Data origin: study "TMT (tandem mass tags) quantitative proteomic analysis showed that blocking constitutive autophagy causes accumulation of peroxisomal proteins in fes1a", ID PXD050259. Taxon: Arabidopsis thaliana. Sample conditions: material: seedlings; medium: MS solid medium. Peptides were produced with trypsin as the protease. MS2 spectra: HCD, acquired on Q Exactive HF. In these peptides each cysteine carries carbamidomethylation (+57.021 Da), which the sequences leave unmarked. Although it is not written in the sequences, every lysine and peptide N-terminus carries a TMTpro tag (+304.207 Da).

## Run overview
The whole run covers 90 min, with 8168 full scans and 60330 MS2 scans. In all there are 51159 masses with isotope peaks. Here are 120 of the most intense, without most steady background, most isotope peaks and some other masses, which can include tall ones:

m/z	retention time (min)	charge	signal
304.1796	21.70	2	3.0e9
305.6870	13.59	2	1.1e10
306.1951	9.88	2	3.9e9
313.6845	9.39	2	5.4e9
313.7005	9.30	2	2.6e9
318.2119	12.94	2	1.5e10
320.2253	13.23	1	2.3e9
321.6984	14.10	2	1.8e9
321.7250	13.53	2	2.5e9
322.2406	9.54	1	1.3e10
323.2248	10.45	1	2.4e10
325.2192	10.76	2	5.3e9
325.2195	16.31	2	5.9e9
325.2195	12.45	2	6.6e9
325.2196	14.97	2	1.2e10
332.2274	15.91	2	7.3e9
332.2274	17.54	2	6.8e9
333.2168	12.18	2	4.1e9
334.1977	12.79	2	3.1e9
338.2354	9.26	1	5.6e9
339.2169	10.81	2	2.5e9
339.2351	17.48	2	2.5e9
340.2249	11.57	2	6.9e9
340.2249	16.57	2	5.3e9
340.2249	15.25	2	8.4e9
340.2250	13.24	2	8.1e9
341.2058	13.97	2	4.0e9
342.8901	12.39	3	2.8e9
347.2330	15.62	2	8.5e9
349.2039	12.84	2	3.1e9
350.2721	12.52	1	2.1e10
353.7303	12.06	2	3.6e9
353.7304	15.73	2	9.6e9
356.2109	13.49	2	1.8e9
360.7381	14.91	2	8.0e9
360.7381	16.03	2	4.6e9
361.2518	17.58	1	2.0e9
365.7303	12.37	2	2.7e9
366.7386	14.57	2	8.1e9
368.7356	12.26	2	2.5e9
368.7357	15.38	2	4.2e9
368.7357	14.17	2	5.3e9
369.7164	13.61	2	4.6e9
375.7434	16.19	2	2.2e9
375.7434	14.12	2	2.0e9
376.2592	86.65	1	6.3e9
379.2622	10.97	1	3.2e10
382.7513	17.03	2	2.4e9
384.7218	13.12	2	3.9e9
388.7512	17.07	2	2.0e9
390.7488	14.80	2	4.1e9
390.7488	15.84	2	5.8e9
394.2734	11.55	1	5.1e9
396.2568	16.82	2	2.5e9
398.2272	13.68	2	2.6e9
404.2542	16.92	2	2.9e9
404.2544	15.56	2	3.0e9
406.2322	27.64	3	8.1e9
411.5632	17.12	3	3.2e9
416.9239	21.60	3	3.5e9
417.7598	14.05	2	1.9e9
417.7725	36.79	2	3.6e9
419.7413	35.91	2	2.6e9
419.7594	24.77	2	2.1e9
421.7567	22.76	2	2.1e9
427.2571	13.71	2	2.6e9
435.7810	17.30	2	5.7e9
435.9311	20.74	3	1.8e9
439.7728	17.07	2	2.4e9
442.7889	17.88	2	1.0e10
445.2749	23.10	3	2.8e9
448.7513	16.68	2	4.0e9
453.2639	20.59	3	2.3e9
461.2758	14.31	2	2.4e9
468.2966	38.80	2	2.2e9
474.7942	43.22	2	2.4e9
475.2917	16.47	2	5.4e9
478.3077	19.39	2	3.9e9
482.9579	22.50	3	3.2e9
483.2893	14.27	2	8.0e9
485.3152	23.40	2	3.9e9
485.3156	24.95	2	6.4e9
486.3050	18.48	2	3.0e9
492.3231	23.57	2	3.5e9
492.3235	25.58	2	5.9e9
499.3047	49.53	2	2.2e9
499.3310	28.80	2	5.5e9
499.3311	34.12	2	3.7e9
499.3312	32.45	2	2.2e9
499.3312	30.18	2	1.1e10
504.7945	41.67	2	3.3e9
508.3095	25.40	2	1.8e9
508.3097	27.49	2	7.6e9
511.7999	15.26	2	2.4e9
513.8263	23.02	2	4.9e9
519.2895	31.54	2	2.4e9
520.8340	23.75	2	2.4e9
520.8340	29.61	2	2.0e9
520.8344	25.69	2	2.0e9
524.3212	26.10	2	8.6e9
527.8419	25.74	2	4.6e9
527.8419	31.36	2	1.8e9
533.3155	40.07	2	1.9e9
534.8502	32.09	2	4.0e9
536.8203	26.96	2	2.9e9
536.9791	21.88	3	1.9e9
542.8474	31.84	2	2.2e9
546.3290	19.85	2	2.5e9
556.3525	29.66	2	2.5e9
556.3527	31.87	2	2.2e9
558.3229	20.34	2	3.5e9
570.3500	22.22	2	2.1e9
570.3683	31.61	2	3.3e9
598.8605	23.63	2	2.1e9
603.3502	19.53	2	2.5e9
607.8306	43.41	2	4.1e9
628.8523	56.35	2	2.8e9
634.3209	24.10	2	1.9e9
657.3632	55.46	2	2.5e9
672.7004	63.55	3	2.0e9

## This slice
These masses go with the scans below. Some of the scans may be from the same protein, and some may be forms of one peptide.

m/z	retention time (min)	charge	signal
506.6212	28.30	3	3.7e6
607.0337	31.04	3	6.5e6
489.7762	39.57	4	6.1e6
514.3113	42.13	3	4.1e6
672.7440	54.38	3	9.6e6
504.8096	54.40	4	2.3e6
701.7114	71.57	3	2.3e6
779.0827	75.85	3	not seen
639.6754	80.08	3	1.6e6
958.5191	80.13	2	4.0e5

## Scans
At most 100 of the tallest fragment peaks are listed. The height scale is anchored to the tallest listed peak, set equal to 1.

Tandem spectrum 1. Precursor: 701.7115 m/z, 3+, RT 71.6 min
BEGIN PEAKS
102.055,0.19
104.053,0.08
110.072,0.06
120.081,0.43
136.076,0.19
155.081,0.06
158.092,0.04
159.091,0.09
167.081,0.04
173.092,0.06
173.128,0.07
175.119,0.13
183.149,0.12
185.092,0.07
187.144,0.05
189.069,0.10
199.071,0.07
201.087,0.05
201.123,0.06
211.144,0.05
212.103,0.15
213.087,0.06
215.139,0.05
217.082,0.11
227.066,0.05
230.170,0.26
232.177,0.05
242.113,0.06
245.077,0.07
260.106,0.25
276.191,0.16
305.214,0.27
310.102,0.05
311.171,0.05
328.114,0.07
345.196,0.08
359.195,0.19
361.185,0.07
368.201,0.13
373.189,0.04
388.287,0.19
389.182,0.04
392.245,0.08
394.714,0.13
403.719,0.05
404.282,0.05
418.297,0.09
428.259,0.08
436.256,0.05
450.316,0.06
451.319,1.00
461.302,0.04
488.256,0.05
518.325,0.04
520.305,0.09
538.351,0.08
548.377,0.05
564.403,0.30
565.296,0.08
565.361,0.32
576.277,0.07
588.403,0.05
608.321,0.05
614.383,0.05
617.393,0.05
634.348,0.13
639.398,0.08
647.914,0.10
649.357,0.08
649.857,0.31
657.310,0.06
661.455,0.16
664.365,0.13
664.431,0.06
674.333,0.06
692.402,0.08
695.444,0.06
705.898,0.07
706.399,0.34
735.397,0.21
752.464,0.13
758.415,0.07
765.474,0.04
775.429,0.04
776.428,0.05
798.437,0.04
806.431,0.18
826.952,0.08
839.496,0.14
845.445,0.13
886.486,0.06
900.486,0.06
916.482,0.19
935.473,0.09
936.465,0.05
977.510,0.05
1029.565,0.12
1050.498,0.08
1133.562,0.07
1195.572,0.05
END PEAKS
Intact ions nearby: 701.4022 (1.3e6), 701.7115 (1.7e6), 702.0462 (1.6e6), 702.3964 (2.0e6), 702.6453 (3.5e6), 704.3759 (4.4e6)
Peptide: SQNTAEDTLSGMLK
Assignment confidence: 99%
Source protein: Exocyst complex component SEC15B (SEC15B, F4JHH5)
Annotated peaks: y1 451.32 | y2 564.40 | y3 695.44 | y4 752.46 | y5 839.50 | y9++ 649.36 | b1 392.25 | b2 520.31 | b3 634.35 | b4 735.40 | b5 806.43 | b6 935.47 | b7 1050.50 | internal LSGM 389.18 | immonium E 102.06 | immonium M 104.05 | tag ion 305.21

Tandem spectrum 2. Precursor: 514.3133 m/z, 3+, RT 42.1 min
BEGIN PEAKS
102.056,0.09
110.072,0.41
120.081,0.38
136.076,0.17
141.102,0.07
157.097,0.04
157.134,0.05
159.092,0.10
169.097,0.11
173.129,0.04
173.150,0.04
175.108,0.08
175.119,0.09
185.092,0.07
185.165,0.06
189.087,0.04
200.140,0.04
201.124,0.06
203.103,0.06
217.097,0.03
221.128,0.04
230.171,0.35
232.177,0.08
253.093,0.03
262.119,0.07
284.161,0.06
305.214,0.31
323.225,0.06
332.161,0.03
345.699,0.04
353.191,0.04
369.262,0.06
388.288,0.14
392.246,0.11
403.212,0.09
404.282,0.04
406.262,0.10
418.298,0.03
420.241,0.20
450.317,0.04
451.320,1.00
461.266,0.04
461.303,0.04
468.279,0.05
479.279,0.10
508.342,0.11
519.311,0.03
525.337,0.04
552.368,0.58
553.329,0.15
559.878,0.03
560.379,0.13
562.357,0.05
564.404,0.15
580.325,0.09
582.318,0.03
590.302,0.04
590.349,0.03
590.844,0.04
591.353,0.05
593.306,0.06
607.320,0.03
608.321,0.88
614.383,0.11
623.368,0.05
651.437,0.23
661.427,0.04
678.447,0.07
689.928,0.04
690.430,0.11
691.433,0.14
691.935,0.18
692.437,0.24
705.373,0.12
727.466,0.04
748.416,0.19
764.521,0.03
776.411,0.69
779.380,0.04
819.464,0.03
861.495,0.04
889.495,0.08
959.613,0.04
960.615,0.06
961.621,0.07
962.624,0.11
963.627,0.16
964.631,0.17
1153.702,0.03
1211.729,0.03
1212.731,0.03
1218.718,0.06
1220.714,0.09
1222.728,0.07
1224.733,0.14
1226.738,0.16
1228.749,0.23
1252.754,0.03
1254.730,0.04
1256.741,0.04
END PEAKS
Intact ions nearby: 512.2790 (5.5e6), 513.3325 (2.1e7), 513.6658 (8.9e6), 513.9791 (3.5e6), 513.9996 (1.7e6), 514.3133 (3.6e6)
Peptide: SSEPAIVTK via the M+1 peak
Assignment confidence: 99%
Source protein: Probable LRR receptor-like serine/threonine-protein kinase At1g51820 (At1g51820, C0LGG3)
Annotated peaks: y1 451.32 | y2 552.37 | y3 651.44 | y4 764.52 | b1 392.25 | b2 479.28 | b3 608.32 | b4 705.37 | b5 776.41 | b6 889.50 | b2-H2O 461.27 | a3 580.33 | a5 748.42 | a6 861.50 | immonium E 102.06 | tag ion 305.21

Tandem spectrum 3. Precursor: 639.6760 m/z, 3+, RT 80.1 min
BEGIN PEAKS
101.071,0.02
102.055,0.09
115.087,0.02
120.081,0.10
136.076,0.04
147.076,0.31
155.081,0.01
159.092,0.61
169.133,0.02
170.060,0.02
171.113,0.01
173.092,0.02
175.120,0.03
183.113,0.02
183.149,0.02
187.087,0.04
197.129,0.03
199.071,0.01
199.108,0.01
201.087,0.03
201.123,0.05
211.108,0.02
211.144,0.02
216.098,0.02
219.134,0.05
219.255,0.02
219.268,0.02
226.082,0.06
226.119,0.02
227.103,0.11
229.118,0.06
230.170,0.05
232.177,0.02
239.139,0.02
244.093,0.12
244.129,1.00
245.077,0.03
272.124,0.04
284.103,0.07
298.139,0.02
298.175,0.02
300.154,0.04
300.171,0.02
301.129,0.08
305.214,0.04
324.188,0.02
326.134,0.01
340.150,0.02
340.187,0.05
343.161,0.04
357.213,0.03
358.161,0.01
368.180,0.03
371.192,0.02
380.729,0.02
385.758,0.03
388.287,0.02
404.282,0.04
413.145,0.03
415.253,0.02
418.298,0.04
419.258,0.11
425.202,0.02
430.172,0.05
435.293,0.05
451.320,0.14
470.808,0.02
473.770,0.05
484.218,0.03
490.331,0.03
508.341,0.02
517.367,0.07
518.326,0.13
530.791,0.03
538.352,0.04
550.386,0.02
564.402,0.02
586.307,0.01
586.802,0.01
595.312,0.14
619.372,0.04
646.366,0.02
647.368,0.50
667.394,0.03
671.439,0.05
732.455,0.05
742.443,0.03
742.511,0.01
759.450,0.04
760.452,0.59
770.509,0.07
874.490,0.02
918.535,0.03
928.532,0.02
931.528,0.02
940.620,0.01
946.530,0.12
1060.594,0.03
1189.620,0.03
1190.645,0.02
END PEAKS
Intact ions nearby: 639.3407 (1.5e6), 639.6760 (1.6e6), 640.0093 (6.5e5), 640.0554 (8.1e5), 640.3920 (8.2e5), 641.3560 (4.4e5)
Peptide: NVELWNEVEAALPQ via the M+1 peak
Assignment confidence: 99%
Source protein: Small ribosomal subunit protein mS86 (rPPR1) (PPR336, Q8LE47)
Annotated peaks: y1 147.08 | y2 244.13 | y3 357.21 | b1 419.26 | b2 518.33 | b3 647.37 | b4 760.45 | b5 946.53 | b7 1189.62 | y2-H2O 226.12 | y2-NH3 227.10 | y3-NH3 340.19 | b4-H2O 742.44 | a2 490.33 | a3 619.37 | a4 732.46 | a5 918.54 | internal EA-CO 173.09 | internal LP-CO 183.15 | internal EA 201.09 | internal VE-CO 201.12 | internal VE-H2O 211.11 | internal LP 211.14 | internal NE-CO 216.10 | internal NE-H2O 226.08 | internal VE 229.12 | internal NE 244.09 | internal EAA 272.12 | internal VEA 300.15 | internal LW 300.17 | internal WN 301.13 | internal EVE-H2O 340.15 | internal NEV 343.16 | internal EVE 358.16 | internal VEAA 371.19 | internal WNE 430.17 | immonium Q 101.07 | immonium E 102.06 | immonium W 159.09 | tag ion 305.21

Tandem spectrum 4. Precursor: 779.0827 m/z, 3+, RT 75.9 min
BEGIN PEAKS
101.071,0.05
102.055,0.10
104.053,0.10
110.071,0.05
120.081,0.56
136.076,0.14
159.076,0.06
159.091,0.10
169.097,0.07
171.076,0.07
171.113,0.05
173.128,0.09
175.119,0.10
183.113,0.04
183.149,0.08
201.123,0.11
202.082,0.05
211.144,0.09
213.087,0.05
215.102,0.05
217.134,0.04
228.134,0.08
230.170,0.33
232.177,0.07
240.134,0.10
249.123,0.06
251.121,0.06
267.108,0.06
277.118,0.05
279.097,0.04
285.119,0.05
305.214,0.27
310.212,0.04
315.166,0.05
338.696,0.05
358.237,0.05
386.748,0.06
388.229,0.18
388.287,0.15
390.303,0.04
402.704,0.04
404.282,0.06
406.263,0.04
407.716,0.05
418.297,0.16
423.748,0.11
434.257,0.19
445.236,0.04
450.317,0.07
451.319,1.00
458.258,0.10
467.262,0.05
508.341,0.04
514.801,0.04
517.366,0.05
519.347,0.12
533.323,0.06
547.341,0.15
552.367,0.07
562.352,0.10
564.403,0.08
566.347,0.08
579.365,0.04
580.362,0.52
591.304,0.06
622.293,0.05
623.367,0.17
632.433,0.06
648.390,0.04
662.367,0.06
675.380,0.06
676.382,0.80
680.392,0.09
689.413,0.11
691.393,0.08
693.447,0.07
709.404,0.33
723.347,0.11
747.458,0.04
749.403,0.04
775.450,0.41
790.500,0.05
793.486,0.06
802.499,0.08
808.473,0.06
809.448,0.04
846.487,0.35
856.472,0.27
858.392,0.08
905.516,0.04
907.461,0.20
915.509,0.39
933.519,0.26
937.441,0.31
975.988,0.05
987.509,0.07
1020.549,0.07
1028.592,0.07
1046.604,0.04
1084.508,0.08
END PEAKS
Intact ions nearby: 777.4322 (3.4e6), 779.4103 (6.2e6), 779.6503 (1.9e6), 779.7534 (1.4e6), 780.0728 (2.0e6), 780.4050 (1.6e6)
Peptide: ELEVASLNSTMFEEK
Assignment confidence: 99%
Source protein: K(+) efflux antiporter 2, chloroplastic (KEA2, O65272)
Annotated peaks: y1 451.32 | y2 580.36 | y3 709.40 | y4 856.47 | y5 987.51 | b1 434.26 | b2 547.34 | b3 676.38 | b4 775.45 | b5 846.49 | b6 933.52 | b7 1046.60 | y2-H2O 562.35 | y3-H2O 691.39 | b6-H2O 915.51 | b7-H2O 1028.59 | a1 406.26 | a2 519.35 | a3 648.39 | a4 747.46 | internal AS 159.08 | internal VA 171.11 | internal SL-CO 173.13 | internal SL-H2O 183.11 | internal SL 201.12 | internal NS 202.08 | internal LN 228.13 | internal FE-CO 249.12 | internal FE 277.12 | internal SLN 315.17 | immonium E 102.06 | immonium M 104.05 | immonium F 120.08 | tag ion 305.21

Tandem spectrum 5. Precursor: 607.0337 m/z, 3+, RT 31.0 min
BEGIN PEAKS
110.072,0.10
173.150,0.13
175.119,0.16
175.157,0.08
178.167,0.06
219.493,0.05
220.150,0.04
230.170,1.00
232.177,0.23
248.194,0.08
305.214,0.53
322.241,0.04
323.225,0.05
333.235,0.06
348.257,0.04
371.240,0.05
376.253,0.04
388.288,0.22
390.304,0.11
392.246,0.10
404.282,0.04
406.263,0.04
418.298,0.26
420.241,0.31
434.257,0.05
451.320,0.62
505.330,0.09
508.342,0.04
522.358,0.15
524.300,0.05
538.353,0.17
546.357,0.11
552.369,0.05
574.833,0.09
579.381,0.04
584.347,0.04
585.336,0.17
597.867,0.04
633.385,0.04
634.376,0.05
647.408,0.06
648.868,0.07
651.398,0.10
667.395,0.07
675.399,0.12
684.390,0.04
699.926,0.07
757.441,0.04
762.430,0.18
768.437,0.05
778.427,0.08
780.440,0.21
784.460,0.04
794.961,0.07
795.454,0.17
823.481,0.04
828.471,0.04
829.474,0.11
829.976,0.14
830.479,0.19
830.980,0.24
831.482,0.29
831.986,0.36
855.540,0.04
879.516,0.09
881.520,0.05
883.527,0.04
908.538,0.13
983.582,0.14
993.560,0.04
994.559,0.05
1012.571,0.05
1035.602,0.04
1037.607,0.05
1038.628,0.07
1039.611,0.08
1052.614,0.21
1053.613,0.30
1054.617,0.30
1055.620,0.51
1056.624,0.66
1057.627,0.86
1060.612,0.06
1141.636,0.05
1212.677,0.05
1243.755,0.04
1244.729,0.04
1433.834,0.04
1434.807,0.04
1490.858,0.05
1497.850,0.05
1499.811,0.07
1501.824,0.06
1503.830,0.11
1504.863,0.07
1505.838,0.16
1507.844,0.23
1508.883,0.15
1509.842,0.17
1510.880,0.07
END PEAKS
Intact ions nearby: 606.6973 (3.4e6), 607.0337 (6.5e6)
Peptide: DSKVEEAK via the M+1 peak
Assignment confidence: 99%
Source protein: Small ribosomal subunit protein mS86 (rPPR1) (PPR336, Q8LE47)
Annotated peaks: y1 451.32 | y2 522.36 | y3 651.40 | y4 780.44 | y5 879.52 | y7++ 699.93 | b1 420.24 | b5++ 584.35 | b6++ 648.87 | b7++ 684.39 | y2-NH3 505.33 | y3-H2O 633.39 | y3-NH3 634.38 | y4-H2O 762.43 | y6-H2O++ 647.41 | a1 392.25 | tag ion 305.21

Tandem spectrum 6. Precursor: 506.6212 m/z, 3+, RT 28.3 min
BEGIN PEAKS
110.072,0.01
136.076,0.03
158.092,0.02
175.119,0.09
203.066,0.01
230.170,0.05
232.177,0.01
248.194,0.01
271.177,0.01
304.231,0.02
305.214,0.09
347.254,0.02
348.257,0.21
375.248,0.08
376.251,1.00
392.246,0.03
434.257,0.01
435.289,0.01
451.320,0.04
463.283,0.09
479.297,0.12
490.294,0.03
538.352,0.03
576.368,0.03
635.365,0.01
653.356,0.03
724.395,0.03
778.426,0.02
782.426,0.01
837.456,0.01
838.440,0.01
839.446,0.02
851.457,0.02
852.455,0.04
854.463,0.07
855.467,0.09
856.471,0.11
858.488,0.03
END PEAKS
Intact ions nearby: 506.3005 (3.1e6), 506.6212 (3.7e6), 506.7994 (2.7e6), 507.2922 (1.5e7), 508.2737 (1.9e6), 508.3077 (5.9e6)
Peptide: SALSDSNSK via the M+1 peak
Assignment confidence: 90%
Source protein: Exocyst complex component SEC15B (SEC15B, F4JHH5)
Annotated peaks: y1 451.32 | y2 538.35 | b1 392.25 | b2 463.28 | b3 576.37 | b5 778.43 | y3-NH3 635.37 | a2 435.29 | tag ion 305.21

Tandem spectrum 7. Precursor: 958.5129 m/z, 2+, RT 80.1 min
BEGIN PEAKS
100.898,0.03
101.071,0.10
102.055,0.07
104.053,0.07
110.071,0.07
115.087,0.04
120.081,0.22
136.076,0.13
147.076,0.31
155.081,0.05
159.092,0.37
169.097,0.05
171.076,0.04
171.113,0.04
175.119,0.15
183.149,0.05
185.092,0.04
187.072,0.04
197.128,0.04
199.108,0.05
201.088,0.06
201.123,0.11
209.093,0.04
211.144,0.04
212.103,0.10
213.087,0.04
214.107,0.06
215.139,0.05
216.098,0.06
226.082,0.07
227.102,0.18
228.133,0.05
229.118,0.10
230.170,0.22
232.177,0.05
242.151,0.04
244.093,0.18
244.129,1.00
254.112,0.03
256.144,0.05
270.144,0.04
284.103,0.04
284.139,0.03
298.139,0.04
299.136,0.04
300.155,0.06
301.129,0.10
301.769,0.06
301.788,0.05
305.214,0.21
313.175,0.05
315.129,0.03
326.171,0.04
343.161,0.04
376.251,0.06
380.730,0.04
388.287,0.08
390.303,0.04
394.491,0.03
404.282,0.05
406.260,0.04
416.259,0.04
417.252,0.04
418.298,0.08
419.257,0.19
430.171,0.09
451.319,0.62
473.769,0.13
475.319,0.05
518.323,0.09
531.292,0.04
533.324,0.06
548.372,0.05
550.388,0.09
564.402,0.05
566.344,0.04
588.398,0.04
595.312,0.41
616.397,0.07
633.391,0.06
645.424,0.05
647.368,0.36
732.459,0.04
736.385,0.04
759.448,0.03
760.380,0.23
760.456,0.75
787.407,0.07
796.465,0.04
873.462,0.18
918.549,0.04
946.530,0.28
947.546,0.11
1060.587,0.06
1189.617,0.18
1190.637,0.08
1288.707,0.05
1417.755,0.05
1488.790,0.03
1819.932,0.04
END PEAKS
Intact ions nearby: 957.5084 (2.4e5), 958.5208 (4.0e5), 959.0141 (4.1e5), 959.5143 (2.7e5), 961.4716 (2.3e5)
Peptide: NVELWNEVEAALPQ
Assignment confidence: 99%
Source protein: Small ribosomal subunit protein mS86 (rPPR1) (PPR336, Q8LE47)
Annotated peaks: y1 147.08 | y2 244.13 | b1 419.26 | b2 518.32 | b3 647.37 | b4 760.46 | b5 946.53 | b6 1060.59 | b7 1189.62 | b8 1288.71 | b9 1417.76 | b10 1488.79 | y2-NH3 227.10 | a4 732.46 | internal VEA 300.16 | internal NEV 343.16 | internal WNE 430.17 | immonium Q 101.07 | immonium E 102.06 | immonium W 159.09 | tag ion 305.21

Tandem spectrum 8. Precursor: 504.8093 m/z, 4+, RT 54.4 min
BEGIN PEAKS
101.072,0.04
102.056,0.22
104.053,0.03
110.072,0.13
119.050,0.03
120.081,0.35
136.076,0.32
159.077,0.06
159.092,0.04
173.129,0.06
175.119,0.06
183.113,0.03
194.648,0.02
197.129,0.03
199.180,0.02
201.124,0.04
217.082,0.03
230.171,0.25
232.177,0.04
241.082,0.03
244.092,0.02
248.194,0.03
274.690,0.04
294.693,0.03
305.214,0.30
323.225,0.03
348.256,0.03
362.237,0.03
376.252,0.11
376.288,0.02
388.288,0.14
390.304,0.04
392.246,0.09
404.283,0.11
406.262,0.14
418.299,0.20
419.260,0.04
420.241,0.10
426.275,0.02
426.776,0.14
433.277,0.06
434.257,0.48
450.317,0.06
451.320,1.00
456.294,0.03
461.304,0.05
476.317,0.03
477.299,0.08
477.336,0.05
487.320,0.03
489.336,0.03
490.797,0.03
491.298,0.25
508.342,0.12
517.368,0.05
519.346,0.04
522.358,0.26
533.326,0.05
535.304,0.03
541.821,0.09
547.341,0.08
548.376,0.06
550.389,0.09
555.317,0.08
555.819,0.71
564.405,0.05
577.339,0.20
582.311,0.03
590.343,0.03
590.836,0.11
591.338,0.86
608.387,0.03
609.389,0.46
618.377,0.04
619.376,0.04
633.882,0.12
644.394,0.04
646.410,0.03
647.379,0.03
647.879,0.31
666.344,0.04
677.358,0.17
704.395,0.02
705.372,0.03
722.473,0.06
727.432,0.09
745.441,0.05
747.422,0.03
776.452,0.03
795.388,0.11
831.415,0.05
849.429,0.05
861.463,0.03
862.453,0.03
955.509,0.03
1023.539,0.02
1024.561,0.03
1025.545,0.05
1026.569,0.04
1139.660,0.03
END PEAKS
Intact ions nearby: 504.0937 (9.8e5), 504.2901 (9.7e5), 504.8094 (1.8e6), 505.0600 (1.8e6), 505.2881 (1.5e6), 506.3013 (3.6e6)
Peptide: DKEEALLSAK
Assignment confidence: 99%
Source protein: K(+) efflux antiporter 2, chloroplastic (KEA2, O65272)
Annotated peaks: y1 451.32 | y2 522.36 | y3 609.39 | y4 722.47 | b1 420.24 | b2++ 426.78 | b3++ 491.30 | b4++ 555.82 | b5++ 591.34 | b6++ 647.88 | a1 392.25 | immonium E 102.06 | tag ion 305.21

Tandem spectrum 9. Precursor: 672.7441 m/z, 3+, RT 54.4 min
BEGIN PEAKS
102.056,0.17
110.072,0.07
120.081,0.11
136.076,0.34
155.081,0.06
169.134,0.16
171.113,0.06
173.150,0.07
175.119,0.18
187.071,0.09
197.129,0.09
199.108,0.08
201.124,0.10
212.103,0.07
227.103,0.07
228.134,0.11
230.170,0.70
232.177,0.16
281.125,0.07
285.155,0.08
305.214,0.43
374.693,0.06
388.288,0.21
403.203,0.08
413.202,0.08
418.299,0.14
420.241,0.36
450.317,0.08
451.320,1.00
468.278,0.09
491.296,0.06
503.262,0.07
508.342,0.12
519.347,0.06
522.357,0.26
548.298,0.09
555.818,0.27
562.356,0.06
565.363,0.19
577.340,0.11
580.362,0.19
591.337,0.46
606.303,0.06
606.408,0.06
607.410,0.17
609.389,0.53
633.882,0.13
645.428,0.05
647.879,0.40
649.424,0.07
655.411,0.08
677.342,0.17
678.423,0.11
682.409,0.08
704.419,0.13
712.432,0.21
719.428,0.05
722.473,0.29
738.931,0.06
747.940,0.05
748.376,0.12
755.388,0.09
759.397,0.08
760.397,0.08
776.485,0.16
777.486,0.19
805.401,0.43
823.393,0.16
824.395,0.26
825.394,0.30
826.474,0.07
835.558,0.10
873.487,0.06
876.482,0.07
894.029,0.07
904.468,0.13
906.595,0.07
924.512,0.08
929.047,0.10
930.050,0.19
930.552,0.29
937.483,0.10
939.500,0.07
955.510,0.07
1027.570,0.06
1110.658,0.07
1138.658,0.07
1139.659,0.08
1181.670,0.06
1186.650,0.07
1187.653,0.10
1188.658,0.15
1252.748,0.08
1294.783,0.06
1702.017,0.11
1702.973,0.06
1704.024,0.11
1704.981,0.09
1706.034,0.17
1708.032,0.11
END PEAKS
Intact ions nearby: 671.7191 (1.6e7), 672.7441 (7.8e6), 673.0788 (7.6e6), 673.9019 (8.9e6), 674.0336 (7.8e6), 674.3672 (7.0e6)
Same neutral mass as scan 8, in a different charge state and at about the same time. Recurring here: scan 8's b3++, b4++, b5++, b6++, y1, y2, y3 and y4.
Peptide: DKEEALLSAK
Assignment confidence: 99%
Source protein: K(+) efflux antiporter 2, chloroplastic (KEA2, O65272)
Annotated peaks: y1 451.32 | y2 522.36 | y3 609.39 | y4 722.47 | y5 835.56 | y6 906.60 | b1 420.24 | b3++ 491.30 | b4++ 555.82 | b5 1181.67 | b5++ 591.34 | b6++ 647.88 | b7++ 704.42 | b8++ 747.94 | b8-H2O++ 738.93 | immonium E 102.06 | tag ion 305.21
Probably mixed in: DQEAGVTSNVFNK (3+), giving b2 548.30 | y2 565.36 | b3 677.34 | y3 712.43 | b4 748.38 | b5 805.40 | b6 904.47

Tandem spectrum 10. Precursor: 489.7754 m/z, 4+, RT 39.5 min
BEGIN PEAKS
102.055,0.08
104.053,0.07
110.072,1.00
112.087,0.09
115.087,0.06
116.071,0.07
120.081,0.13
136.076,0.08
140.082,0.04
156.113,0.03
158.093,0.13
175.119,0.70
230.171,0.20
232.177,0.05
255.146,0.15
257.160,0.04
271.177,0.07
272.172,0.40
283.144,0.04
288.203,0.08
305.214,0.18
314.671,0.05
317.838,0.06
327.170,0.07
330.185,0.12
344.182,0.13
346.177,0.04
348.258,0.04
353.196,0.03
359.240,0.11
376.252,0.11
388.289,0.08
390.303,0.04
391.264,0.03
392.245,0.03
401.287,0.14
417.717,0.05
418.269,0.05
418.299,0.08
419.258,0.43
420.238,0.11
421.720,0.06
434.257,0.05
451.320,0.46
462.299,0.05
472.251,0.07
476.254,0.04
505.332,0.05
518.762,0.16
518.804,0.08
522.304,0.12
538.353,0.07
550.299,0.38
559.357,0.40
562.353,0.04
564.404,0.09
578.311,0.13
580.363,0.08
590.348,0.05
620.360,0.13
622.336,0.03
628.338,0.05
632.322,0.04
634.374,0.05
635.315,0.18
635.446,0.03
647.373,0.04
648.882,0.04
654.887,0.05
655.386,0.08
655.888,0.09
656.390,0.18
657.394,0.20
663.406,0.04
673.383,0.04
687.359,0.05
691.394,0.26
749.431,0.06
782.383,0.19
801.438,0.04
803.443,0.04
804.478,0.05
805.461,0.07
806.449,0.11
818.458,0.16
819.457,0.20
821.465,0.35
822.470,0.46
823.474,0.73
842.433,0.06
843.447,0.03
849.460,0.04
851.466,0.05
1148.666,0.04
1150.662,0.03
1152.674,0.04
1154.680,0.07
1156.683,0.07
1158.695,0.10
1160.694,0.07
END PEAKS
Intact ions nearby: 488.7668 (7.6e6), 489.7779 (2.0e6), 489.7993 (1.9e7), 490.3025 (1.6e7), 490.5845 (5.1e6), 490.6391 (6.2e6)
Peptide: AHDVDHGLNLEK
Assignment confidence: 99%
Source protein: K(+) efflux antiporter 2, chloroplastic (KEA2, O65272)
Annotated peaks: y1 451.32 | y2 580.36 | b1 376.25 | b2++ 257.16 | b3 628.34 | b3++ 314.67 | b5 842.43 | b5++ 421.72 | b6+++ 327.17 | b7++ 518.76 | b7+++ 346.18 | b9++ 632.32 | y2-H2O 562.35 | a1 348.26 | immonium E 102.06 | immonium H 110.07 | tag ion 305.21
Probably mixed in: NMHFYAEPR (3+), giving y1 175.12 | y2 272.17 | y4 472.25 | b2 550.30 | y5 635.32 | b3 687.36 | y6 782.38

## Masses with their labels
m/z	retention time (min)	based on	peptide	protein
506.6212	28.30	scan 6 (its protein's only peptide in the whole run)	SALSDSNSK via the M+1 peak	SEC15B (rests on one peptide)
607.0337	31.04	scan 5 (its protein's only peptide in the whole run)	DSKVEEAK via the M+1 peak	PPR336 (rests on one peptide)
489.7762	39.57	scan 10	AHDVDHGLNLEK	KEA2
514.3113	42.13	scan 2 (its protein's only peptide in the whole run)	SSEPAIVTK via the M+1 peak	At1g51820 (rests on one peptide)
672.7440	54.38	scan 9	DKEEALLSAK	KEA2
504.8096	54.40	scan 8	DKEEALLSAK	KEA2
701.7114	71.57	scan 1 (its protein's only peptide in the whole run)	SQNTAEDTLSGMLK	SEC15B (rests on one peptide)
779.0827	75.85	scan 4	ELEVASLNSTMFEEK	KEA2
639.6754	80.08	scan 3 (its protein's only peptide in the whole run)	NVELWNEVEAALPQ via the M+1 peak	PPR336 (rests on one peptide)
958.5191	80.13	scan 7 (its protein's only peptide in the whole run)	NVELWNEVEAALPQ	PPR336 (rests on one peptide)

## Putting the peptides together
- Scans 1 and 6: 2 peptides of Exocyst complex component SEC15B (SEC15B, F4JHH5). These scans cover residues 101-109 and 579-592 of its 787 residues.
- Scans 3, 5 and 7: 2 peptides of Small ribosomal subunit protein mS86 (rPPR1) (PPR336, Q8LE47). These scans cover residues 375-382 and 395-408 of its 408 residues.
- Scans 4, 8, 9 and 10: 3 peptides of K(+) efflux antiporter 2, chloroplastic (KEA2, O65272). These scans cover residues 156-170, 253-262 and 1073-1084 of its 1174 residues.